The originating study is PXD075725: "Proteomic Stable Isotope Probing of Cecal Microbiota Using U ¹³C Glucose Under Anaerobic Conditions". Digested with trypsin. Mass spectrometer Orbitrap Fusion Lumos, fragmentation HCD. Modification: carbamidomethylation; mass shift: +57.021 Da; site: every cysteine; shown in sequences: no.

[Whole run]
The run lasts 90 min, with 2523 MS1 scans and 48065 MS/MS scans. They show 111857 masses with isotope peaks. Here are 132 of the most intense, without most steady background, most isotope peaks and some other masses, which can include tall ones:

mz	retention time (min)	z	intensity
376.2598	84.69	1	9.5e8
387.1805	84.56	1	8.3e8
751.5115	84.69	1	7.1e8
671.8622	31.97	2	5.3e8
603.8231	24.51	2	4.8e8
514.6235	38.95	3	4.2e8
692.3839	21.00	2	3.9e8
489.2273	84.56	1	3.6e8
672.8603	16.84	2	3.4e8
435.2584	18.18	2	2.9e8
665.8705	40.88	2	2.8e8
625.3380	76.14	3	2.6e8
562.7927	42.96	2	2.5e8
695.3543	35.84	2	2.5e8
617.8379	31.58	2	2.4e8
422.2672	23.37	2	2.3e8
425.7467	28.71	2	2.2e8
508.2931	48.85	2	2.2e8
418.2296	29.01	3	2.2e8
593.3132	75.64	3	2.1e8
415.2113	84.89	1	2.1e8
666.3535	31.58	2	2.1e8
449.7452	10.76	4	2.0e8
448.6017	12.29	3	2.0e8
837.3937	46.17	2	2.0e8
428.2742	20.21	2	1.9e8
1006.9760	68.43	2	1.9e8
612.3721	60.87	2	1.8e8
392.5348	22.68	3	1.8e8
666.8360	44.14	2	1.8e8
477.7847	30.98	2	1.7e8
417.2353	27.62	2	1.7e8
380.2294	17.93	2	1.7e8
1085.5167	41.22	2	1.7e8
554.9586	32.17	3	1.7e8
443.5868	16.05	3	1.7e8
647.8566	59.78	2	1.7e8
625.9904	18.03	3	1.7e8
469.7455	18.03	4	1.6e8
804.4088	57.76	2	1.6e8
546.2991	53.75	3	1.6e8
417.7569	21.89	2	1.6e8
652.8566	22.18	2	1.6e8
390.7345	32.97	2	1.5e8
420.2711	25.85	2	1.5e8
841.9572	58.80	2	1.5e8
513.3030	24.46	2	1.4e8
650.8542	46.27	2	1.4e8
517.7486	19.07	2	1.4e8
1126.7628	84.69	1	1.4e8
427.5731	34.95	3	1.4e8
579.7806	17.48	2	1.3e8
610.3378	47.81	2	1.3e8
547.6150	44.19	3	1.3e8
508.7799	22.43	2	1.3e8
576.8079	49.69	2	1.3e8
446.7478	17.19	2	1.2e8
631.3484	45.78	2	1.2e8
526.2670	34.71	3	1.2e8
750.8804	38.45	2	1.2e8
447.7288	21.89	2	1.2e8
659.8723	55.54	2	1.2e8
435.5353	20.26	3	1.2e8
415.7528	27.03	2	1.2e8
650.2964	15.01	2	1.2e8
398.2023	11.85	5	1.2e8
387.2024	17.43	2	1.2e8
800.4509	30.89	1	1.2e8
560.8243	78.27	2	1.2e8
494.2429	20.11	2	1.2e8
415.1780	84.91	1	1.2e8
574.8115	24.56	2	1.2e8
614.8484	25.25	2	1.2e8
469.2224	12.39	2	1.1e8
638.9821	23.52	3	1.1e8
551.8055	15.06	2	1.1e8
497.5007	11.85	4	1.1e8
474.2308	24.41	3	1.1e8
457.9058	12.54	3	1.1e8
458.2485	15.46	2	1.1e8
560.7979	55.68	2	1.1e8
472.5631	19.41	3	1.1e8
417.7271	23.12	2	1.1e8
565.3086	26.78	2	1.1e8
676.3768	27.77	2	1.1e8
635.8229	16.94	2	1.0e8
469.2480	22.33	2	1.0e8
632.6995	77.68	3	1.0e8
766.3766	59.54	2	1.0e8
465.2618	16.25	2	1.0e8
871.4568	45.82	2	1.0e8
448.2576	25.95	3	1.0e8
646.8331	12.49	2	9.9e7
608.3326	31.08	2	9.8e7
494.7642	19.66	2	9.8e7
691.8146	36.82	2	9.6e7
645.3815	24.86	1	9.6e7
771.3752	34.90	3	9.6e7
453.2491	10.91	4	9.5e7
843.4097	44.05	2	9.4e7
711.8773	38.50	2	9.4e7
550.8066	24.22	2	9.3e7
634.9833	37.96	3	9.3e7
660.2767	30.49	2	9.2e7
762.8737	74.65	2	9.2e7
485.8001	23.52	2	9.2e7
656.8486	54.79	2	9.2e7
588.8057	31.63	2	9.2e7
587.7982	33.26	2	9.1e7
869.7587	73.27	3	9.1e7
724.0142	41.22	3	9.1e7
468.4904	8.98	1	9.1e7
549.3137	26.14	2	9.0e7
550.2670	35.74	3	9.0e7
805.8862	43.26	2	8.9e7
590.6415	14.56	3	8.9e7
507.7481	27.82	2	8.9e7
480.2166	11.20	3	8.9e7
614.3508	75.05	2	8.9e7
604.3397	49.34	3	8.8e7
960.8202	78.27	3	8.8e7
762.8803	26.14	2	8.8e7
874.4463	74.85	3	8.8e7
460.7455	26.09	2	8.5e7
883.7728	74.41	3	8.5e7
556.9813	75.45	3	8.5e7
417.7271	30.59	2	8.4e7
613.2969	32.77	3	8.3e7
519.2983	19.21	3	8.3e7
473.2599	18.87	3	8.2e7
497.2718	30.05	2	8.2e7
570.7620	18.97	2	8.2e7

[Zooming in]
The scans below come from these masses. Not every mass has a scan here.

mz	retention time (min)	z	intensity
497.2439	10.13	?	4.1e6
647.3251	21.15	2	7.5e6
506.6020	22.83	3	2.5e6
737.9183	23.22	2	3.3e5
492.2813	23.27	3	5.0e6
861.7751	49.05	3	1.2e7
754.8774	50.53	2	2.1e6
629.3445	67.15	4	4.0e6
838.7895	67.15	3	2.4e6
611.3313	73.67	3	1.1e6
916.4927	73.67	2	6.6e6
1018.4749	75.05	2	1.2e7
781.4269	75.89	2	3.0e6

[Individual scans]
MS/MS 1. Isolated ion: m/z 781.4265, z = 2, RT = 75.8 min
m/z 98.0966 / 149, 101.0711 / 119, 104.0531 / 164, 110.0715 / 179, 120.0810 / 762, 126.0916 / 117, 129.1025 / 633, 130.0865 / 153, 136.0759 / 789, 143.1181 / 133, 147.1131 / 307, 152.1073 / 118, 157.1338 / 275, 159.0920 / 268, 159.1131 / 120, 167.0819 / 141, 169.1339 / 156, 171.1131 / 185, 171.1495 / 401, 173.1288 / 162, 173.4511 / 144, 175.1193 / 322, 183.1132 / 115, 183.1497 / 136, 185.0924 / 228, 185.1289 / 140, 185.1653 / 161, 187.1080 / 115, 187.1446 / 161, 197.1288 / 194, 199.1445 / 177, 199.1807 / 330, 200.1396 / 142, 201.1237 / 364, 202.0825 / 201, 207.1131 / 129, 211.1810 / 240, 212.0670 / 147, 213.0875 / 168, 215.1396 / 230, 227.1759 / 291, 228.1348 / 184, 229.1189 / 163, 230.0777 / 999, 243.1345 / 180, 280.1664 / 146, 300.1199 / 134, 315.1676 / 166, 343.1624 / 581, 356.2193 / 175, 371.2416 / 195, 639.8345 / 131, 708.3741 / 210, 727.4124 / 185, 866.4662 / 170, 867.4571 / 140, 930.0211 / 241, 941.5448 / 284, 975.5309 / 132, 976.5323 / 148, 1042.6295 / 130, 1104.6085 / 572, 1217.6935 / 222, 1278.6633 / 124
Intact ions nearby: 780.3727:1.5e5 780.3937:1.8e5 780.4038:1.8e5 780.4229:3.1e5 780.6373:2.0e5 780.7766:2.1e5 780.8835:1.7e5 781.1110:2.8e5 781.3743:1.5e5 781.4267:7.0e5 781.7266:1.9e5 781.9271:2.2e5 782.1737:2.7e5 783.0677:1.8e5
Interpreted peaks: 120.0810 [immonium F]; 129.1025 [y1-H2O]; 130.0865 [y1-NH3]; 143.1181 [a2]; 147.1131 [y1]; 171.1131 [b2]; 187.1080 [y2-NH3]; 639.8345 [y12²⁺]; 866.4662 [y8]; 1278.6633 [y12]
Peptide candidates:
#1 IGLPDSIFSITVDGK (tentative, 60%)
#2 other (tentative, 40%)
Probably co-isolated: DNIIYTLENLPVR (2+, m/z 780.42): 175.1193 [y1]; 230.0777 [b2]; 343.1624 [b3]; 371.2416 [y3]; 727.4124 [y6]; 941.5448 [y8]; 1104.6085 [y9]; 1217.6935 [y10]

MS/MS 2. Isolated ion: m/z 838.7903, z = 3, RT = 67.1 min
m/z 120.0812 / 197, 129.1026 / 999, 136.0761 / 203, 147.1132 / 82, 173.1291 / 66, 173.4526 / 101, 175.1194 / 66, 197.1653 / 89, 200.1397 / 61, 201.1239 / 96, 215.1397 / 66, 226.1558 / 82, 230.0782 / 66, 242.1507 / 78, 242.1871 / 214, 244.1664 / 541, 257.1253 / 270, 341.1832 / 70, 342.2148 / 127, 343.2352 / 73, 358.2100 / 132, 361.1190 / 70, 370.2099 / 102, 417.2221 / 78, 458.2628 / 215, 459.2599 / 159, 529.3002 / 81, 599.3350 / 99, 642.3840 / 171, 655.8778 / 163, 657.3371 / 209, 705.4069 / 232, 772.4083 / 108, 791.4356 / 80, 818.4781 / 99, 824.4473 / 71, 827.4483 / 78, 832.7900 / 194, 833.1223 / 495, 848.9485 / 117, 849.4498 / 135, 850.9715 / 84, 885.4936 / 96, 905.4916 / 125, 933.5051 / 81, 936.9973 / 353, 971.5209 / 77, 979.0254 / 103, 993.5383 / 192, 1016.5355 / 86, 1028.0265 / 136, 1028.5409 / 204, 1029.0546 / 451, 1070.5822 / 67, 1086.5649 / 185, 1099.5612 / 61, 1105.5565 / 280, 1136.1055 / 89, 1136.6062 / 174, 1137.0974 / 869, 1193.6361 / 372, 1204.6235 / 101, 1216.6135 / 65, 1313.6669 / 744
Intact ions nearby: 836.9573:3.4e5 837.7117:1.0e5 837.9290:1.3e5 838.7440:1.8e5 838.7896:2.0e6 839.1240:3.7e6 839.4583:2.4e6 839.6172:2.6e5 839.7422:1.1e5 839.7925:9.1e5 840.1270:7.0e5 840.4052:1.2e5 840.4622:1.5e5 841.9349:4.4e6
Interpreted peaks: 120.0812 [immonium F]; 129.1026 [y1-H2O]; 147.1132 [y1]; 173.1291 [internal VT-CO]; 201.1239 [internal VT]; 215.1397 [internal LT]; 226.1558 [y2-H2O]; 242.1507 [internal QL]; 242.1871 [b2]; 244.1664 [y2]; 341.1832 [y3-NH3]; 343.2352 [b3]; 358.2100 [y3]; 458.2628 [b4]; 459.2599 [y4]; 529.3002 [b5]; 599.3350 [b11²⁺]; 642.3840 [b6]; 655.8778 [b12²⁺]; 791.4356 [b15²⁺]; 818.4781 [y7]; 832.7900 [precursor-H2O³⁺]; 833.1223 [precursor-NH3³⁺]; 848.9485 [b16²⁺]; 849.4498 [b16²⁺ iso1]; 850.9715 [y15²⁺]; 905.4916 [b17²⁺]; 933.5051 [y8]; 936.9973 [y17²⁺]; 979.0254 [b18²⁺]; 993.5383 [y18²⁺]; 1029.0546 [y19²⁺]; 1086.5649 [y20²⁺]; 1105.5565 [y10]; 1136.1055 [b21²⁺]; 1136.6062 [b21²⁺ iso1]; 1137.0974 [y21²⁺]; 1193.6361 [y22²⁺]; 1204.6235 [y11]
Peptide candidates:
#1 KLTDAIGDRVQLVGDDLFVTNPK (firm, 99%)

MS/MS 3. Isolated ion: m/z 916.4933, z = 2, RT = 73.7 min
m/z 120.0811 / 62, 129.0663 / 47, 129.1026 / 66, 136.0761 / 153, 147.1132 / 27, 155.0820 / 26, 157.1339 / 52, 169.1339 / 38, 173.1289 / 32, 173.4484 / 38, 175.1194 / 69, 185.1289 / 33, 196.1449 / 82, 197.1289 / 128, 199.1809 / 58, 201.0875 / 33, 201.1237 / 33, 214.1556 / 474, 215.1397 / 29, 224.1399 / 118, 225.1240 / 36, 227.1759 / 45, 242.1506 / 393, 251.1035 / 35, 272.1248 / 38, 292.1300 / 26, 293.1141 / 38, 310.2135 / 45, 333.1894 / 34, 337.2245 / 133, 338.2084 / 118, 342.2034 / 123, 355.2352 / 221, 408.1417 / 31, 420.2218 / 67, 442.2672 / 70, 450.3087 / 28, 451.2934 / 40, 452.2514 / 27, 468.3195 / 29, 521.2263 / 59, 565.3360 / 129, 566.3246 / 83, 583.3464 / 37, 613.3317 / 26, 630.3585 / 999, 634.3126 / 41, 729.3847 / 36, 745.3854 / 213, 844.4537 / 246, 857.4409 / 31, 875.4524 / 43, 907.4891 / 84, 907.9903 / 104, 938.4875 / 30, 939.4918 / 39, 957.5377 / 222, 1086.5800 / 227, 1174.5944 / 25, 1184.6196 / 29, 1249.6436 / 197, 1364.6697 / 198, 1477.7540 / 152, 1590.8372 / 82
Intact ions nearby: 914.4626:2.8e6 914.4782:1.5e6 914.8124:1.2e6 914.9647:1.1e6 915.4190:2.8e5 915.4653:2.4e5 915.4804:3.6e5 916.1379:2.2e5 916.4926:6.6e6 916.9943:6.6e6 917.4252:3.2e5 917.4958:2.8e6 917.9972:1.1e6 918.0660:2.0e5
Interpreted peaks: 136.0761 [immonium Y]; 173.1289 [internal IS-CO]; 175.1194 [y1]; 199.1809 [internal II-CO]; 201.1237 [internal IS]; 214.1556 [a2]; 224.1399 [b2-H2O]; 225.1240 [b2-NH3]; 227.1759 [internal II]; 242.1506 [b2]; 293.1141 [internal YE]; 333.1894 [y3]; 337.2245 [b3-H2O]; 338.2084 [b3-NH3]; 342.2034 [internal ILD]; 355.2352 [b3]; 408.1417 [internal DYE]; 420.2218 [y4]; 450.3087 [b4-H2O]; 451.2934 [b4-NH3]; 468.3195 [b4]; 521.2263 [internal LDYE]; 565.3360 [b5-H2O]; 566.3246 [b5-NH3]; 583.3464 [b5]; 613.3317 [y6-NH3]; 630.3585 [y6]; 729.3847 [b6-NH3]; 745.3854 [y7]; 844.4537 [y8]; 857.4409 [b7-H2O]; 875.4524 [b7]; 907.4891 [precursor-H2O²⁺]; 907.9903 [precursor-NH3²⁺]; 957.5377 [y9]; 1086.5800 [y10]; 1184.6196 [b10-H2O]; 1249.6436 [y11]; 1364.6697 [y12]; 1477.7540 [y13]; 1590.8372 [y14]
Peptide candidates:
#1 QIILDYEIVDPISGTR (firm, 99%)

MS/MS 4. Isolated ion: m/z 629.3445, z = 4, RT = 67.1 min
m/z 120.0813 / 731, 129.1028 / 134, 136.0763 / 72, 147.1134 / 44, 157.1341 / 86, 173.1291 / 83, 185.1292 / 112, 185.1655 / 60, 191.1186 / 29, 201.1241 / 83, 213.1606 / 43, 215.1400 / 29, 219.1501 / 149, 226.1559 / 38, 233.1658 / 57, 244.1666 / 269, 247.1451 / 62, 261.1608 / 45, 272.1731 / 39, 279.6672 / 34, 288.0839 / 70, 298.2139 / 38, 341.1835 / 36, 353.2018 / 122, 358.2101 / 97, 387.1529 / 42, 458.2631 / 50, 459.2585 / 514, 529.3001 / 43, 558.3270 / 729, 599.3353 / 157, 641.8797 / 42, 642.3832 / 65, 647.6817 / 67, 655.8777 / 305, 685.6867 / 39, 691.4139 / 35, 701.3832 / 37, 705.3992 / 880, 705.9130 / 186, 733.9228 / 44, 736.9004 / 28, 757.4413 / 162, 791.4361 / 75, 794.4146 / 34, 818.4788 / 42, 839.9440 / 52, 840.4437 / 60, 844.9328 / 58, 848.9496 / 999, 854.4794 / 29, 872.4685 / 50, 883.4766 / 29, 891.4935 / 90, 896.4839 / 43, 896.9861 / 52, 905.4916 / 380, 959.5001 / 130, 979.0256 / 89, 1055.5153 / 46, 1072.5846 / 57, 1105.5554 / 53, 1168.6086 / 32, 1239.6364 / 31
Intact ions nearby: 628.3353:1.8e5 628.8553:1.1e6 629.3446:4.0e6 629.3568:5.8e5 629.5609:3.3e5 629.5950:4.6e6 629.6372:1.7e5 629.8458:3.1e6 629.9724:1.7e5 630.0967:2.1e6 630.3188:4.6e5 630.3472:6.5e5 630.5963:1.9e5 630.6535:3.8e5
Same neutral mass as scan 2, at another charge and at about the same time. The peaks in common include that scan's b17²⁺, b18²⁺, y1, y2, y3, y4, y7 and y10.
Interpreted peaks: 120.0813 [immonium F]; 129.1028 [y1-H2O]; 147.1134 [y1]; 157.1341 [internal AI-CO]; 173.1291 [internal VT-CO]; 185.1292 [internal AI]; 185.1655 [internal LV-CO]; 201.1241 [internal VT]; 213.1606 [internal LV]; 215.1400 [internal LT]; 219.1501 [internal FV-CO]; 226.1559 [y2-H2O]; 233.1658 [internal LF-CO]; 244.1666 [y2]; 247.1451 [internal FV]; 261.1608 [internal LF]; 279.6672 [y5²⁺]; 288.0839 [internal GDD]; 341.1835 [y3-NH3]; 353.2018 [y6²⁺]; 358.2101 [y3]; 387.1529 [internal VGDD]; 458.2631 [b4]; 459.2585 [y4]; 529.3001 [b5]; 558.3270 [y5]; 599.3353 [b11²⁺]; 642.3832 [b6]; 655.8777 [b12²⁺]; 705.3992 [y6]; 733.9228 [b14²⁺]; 791.4361 [b15²⁺]; 818.4788 [y7]; 839.9440 [b16-H2O²⁺]; 840.4437 [b16-NH3²⁺]; 848.9496 [b16²⁺]; 896.4839 [b17-H2O²⁺]; 896.9861 [b17-NH3²⁺]; 905.4916 [b17²⁺]; 979.0256 [b18²⁺]; 1105.5554 [y10]
Peptide candidates:
#1 KLTDAIGDRVQLVGDDLFVTNPK (firm, 99%)

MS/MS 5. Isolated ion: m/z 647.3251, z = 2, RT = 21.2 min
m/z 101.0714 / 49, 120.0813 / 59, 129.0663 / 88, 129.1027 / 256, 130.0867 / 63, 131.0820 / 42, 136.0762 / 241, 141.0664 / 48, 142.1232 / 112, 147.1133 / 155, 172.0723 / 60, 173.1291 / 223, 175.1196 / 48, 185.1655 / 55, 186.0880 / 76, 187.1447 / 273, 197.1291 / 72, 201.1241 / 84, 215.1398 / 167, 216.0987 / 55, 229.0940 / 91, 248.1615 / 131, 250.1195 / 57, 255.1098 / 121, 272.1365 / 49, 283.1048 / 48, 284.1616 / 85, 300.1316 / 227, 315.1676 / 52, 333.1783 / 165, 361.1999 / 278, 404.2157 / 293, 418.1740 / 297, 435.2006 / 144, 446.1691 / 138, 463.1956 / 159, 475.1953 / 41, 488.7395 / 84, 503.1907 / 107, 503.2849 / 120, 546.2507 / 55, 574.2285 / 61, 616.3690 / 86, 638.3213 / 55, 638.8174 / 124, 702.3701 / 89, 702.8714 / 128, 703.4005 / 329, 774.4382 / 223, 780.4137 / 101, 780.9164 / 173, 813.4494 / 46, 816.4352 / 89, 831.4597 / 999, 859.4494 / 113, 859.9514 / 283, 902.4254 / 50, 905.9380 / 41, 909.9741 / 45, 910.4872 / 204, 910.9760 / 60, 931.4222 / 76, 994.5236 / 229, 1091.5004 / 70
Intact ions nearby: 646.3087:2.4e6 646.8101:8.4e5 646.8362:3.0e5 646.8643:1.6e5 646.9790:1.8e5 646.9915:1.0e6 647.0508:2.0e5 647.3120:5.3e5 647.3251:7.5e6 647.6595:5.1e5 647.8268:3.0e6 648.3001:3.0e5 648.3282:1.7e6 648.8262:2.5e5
Interpreted peaks: 101.0714 [a2]; 129.0663 [b2]; 129.1027 [y1-H2O]; 130.0867 [y1-NH3]; 136.0762 [immonium Y]; 147.1133 [y1]; 172.0723 [internal GN]; 173.1291 [internal SL-CO]; 186.0880 [b3]; 201.1241 [internal SL]; 216.0987 [internal GAS]; 229.0940 [internal GGN]; 272.1365 [a4]; 283.1048 [b4-NH3]; 300.1316 [b4]; 315.1676 [y3-H2O]; 333.1783 [y3]; 404.2157 [y4]; 435.2006 [a5]; 446.1691 [b5-NH3]; 463.1956 [b5]; 503.1907 [b6-NH3]; 503.2849 [y5]; 574.2285 [b7-NH3]; 616.3690 [y6]; 638.3213 [precursor-H2O²⁺]; 638.8174 [precursor-NH3²⁺]; 703.4005 [y7]; 774.4382 [y8]; 813.4494 [y9-H2O]; 831.4597 [y9]; 994.5236 [y10]
Peptide candidates:
#1 AGGNYGASLVAGEK (firm, 99%)

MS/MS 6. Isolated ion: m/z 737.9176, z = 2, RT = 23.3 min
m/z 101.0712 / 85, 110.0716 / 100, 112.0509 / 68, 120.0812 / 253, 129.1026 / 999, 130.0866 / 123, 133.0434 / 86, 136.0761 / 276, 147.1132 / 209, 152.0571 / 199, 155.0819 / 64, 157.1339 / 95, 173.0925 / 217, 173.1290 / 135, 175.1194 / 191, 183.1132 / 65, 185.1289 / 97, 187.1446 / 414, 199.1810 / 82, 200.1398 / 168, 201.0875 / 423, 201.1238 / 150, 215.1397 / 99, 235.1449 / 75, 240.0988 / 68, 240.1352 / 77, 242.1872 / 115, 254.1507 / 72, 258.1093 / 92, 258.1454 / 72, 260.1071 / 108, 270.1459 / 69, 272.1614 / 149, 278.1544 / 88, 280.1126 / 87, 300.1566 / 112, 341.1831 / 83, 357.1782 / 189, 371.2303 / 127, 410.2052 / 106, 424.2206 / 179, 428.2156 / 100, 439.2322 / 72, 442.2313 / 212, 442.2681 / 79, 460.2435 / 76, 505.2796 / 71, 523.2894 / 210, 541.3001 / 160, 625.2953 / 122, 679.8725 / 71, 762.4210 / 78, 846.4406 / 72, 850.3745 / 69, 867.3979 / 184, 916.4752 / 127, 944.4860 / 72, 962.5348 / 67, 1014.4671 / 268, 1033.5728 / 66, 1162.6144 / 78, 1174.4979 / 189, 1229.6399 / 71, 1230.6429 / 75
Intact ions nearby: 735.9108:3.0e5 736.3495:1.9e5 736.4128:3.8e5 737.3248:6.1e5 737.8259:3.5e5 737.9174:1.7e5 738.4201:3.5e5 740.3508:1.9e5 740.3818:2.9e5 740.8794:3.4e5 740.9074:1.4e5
Interpreted peaks: 129.1026 [y1-H2O]; 130.0866 [y1-NH3]; 147.1132 [y1]; 183.1132 [b2-NH3]; 200.1398 [b2]; 278.1544 [y2]; 442.2681 [b4]; 762.4210 [y7]; 962.5348 [y9]; 1033.5728 [y10]; 1162.6144 [y11]
Peptide candidates:
#1 AKLEASLGGIKEMK (good, 90%)
Probably co-isolated: AEVCFQNGEYTR (2+, m/z 737.32): 175.1194 [y1]; 201.0875 [b2]; 300.1566 [b3]; 439.2322 [y3]; 625.2953 [y5]; 867.3979 [y7]; 1014.4671 [y8]; 1174.4979 [y9]

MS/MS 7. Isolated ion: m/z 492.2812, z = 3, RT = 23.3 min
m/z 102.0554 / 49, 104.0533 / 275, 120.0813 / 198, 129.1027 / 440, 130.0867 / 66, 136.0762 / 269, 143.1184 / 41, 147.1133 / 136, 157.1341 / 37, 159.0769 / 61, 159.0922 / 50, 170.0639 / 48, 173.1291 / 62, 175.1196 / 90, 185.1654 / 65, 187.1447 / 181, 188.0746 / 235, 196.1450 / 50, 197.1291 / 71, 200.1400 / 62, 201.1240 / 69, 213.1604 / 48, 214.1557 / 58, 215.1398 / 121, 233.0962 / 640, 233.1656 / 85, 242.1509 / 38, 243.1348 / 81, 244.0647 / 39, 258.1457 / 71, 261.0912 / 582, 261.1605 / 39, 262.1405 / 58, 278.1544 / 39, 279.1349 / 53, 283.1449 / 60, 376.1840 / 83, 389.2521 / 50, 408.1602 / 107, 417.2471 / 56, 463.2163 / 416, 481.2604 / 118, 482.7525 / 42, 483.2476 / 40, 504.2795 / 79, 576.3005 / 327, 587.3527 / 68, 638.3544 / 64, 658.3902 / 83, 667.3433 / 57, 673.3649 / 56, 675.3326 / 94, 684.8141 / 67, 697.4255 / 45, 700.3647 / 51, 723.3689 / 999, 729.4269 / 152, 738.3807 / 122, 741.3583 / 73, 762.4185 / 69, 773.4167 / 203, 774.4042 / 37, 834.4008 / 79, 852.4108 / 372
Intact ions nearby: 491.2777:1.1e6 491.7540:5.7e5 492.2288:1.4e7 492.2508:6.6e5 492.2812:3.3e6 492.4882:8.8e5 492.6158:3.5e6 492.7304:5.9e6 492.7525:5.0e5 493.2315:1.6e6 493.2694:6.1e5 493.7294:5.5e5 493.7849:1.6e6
The same neutral mass as scan 6, in a different charge state and at about the same time. Shared peaks include scan 6's b2, y1, y2 and y7.
Interpreted peaks: 102.0554 [immonium E]; 104.0533 [immonium M]; 129.1027 [y1-H2O]; 130.0867 [y1-NH3]; 147.1133 [y1]; 200.1400 [b2]; 278.1544 [y2]; 638.3544 [y12²⁺]; 762.4185 [y7]
Peptide candidates:
#1 AKLEASLGGIKEMK (good, 90%)

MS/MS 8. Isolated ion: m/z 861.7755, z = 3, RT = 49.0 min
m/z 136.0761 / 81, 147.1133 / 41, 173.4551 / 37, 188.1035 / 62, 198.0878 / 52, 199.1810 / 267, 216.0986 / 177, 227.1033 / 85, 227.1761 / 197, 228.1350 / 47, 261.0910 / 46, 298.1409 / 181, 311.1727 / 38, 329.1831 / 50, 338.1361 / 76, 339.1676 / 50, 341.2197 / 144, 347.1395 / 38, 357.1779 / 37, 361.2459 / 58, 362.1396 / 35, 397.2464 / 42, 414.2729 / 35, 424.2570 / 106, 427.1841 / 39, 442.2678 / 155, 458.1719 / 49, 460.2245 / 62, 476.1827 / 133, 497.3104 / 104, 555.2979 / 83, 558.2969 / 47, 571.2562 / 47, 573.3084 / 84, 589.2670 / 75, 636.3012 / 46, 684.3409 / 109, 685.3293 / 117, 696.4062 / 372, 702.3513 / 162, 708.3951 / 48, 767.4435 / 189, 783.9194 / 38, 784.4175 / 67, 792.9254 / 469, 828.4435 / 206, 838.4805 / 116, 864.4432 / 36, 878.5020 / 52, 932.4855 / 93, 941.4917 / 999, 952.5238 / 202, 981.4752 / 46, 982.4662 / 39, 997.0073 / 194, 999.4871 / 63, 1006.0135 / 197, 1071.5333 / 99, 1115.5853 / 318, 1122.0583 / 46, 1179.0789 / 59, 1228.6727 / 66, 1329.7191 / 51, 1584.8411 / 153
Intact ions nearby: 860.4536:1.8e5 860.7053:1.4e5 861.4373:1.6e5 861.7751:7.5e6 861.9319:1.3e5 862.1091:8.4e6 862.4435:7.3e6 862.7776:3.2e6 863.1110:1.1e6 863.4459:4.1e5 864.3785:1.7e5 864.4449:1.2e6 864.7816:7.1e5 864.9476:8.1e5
Interpreted peaks: 136.0761 [immonium Y]; 147.1133 [y1]; 188.1035 [internal NT-CO]; 198.0878 [internal NT-H2O]; 199.1810 [a2]; 216.0986 [internal NT]; 227.1033 [internal EP]; 227.1761 [b2]; 228.1350 [internal LN]; 261.0910 [internal ME]; 298.1409 [internal PEA]; 311.1727 [internal LNT-H2O]; 329.1831 [internal LNT]; 341.2197 [b3]; 347.1395 [internal NTM]; 357.1779 [internal PGTT]; 361.2459 [y3]; 362.1396 [internal TME]; 414.2729 [a4]; 424.2570 [b4-H2O]; 427.1841 [internal EPEA]; 442.2678 [b4]; 460.2245 [internal LNTM]; 476.1827 [internal NTME]; 555.2979 [b5-H2O]; 558.2969 [y10²⁺]; 573.3084 [b5]; 684.3409 [b6-H2O]; 685.3293 [b6-NH3]; 696.4062 [y6]; 702.3513 [b6]; 767.4435 [y7]; 783.9194 [y15-H2O²⁺]; 784.4175 [y15-NH3²⁺]; 792.9254 [y15²⁺]; 828.4435 [y16²⁺]; 838.4805 [y8]; 932.4855 [y18-H2O²⁺]; 941.4917 [y18²⁺]; 952.5238 [y9]; 981.4752 [b9-H2O]; 982.4662 [b9-NH3]; 997.0073 [y19-H2O²⁺]; 999.4871 [b9]; 1006.0135 [y19²⁺]; 1071.5333 [y20²⁺]; 1115.5853 [y10]; 1122.0583 [y21²⁺]; 1179.0789 [y22²⁺]; 1228.6727 [y11]; 1329.7191 [y12]; 1584.8411 [y15]
Peptide candidates:
#1 LLNTMEPEAPGTTIYNAAPTHTIK (firm, 99%)

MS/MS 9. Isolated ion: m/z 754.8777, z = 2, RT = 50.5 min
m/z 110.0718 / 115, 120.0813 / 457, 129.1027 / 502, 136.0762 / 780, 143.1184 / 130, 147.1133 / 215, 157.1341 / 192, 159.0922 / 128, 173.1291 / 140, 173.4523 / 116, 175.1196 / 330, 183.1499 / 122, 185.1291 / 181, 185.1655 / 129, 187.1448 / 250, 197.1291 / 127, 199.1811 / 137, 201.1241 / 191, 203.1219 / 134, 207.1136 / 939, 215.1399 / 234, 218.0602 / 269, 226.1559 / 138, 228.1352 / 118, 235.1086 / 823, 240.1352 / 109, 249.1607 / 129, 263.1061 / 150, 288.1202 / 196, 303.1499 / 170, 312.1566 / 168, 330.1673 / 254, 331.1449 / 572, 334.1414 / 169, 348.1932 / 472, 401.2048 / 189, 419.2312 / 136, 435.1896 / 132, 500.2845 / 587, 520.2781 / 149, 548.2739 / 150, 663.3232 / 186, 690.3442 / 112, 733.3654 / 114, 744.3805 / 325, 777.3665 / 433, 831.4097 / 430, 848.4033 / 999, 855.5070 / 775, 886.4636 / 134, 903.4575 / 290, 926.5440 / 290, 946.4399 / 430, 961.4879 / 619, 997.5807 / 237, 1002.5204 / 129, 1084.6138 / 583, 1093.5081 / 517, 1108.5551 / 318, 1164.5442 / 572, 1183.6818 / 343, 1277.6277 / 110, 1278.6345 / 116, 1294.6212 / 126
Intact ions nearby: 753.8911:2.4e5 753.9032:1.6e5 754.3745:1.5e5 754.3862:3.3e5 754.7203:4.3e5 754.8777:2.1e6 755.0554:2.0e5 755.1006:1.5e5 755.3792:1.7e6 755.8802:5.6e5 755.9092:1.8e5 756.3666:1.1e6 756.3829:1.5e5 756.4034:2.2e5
Interpreted peaks: 120.0813 [immonium F]; 159.0922 [immonium W]; 175.1196 [y1]; 187.1448 [a2]; 197.1291 [b2-H2O]; 215.1399 [b2]; 288.1202 [internal TDA]; 312.1566 [b3-H2O]; 330.1673 [b3]; 334.1414 [internal DAF]; 401.2048 [b4]; 435.1896 [internal TDAF]; 520.2781 [a5]; 548.2739 [b5]; 663.3232 [y6]; 777.3665 [y7]; 848.4033 [y8]; 903.4575 [b9]; 961.4879 [y9]; 1108.5551 [y10]; 1294.6212 [y12]
Peptide candidates:
#1 LTDAFIANGSSAWR (firm, 99%)

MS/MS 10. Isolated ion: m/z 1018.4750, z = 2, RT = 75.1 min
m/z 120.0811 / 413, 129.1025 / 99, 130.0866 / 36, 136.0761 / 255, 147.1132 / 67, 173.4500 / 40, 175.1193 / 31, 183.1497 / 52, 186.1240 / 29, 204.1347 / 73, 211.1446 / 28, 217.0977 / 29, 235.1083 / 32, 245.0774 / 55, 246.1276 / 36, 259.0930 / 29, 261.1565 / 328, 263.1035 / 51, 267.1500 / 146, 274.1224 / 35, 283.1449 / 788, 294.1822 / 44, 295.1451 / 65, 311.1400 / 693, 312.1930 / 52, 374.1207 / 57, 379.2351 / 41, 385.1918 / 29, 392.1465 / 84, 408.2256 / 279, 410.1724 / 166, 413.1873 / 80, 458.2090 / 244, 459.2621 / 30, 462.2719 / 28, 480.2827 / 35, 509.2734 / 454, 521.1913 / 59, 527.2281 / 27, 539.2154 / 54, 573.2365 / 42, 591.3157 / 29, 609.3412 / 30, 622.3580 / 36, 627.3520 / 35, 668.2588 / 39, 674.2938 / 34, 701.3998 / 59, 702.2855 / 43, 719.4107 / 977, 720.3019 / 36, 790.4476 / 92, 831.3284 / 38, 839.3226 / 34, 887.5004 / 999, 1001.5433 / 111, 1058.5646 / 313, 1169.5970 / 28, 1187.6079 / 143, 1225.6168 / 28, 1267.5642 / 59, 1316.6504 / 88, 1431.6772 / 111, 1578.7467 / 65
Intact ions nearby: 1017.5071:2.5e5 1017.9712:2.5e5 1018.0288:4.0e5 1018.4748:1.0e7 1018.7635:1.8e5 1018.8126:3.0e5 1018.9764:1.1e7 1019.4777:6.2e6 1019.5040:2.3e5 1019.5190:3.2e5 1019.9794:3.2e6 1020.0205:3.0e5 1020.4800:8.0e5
Interpreted peaks: 120.0811 [immonium F]; 129.1025 [y1-H2O]; 130.0866 [y1-NH3]; 136.0761 [immonium Y]; 147.1132 [y1]; 183.1497 [internal PI-CO]; 186.1240 [y2-H2O]; 204.1347 [y2]; 211.1446 [internal PI]; 235.1083 [internal FD-CO]; 245.0774 [internal DE]; 259.0930 [internal EE]; 261.1565 [y3]; 263.1035 [internal FD]; 267.1500 [internal FF-CO]; 283.1449 [a2]; 294.1822 [internal PIT-H2O]; 295.1451 [internal FF]; 311.1400 [b2]; 312.1930 [internal PIT]; 374.1207 [internal DEE]; 379.2351 [internal PAPI]; 392.1465 [internal FDE]; 408.2256 [y4]; 410.1724 [internal FFD]; 458.2090 [b3]; 459.2621 [internal PITF]; 480.2827 [internal PAPIT]; 509.2734 [y5]; 521.1913 [internal FDEE]; 539.2154 [internal FFDE]; 573.2365 [internal YFFD]; 622.3580 [y6]; 627.3520 [internal PAPITF]; 701.3998 [y7-H2O]; 719.4107 [y7]; 720.3019 [b5]; 790.4476 [y8]; 887.5004 [y9]; 1001.5433 [y10]; 1058.5646 [y11]; 1169.5970 [y12-H2O]; 1187.6079 [y12]; 1316.6504 [y13]; 1431.6772 [y14]; 1578.7467 [y15]
Peptide candidates:
#1 FYFFDEEGNPAPITFGGK (firm, 99%)

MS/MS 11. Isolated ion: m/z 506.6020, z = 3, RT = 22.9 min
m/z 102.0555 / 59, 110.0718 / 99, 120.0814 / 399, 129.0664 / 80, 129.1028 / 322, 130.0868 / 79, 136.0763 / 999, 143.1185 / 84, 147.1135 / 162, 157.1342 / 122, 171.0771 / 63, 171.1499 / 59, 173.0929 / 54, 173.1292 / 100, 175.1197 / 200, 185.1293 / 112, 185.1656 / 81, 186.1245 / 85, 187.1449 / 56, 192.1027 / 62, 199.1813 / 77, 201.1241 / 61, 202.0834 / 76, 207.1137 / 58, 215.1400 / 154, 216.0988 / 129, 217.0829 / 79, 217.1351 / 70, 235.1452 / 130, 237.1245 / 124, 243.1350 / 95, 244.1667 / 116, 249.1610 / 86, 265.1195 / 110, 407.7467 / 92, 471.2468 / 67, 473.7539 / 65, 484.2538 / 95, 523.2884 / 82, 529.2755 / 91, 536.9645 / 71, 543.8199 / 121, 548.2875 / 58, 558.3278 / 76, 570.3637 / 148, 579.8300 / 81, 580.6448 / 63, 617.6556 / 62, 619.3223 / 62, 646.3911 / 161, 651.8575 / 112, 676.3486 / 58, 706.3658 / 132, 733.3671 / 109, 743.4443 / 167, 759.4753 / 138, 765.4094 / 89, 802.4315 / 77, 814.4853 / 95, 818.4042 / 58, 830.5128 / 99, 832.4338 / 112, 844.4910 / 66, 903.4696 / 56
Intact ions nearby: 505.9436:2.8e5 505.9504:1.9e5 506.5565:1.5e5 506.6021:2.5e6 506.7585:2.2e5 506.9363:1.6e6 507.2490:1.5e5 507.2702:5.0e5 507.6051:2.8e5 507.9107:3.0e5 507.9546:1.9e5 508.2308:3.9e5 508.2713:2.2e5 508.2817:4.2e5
Interpreted peaks: 102.0555 [immonium E]; 175.1197 [y1]; 216.0988 [b2]; 543.8199 [y10²⁺]; 646.3911 [y5]; 651.8575 [y12²⁺]; 759.4753 [y6]; 830.5128 [y7]
Peptide candidates:
#1 TNSEANAALTELKR (good, 90%)

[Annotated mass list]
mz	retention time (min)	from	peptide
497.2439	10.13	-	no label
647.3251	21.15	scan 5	AGGNYGASLVAGEK
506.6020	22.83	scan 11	TNSEANAALTELKR
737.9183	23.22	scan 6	AKLEASLGGIKEMK
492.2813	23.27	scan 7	AKLEASLGGIKEMK
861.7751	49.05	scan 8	LLNTMEPEAPGTTIYNAAPTHTIK
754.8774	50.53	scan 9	LTDAFIANGSSAWR
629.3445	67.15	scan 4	KLTDAIGDRVQLVGDDLFVTNPK
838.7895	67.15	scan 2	KLTDAIGDRVQLVGDDLFVTNPK
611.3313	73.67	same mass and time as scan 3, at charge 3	QIILDYEIVDPISGTR
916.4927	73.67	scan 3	QIILDYEIVDPISGTR
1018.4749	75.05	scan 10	FYFFDEEGNPAPITFGGK
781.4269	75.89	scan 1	IGLPDSIFSITVDGK (uncertain)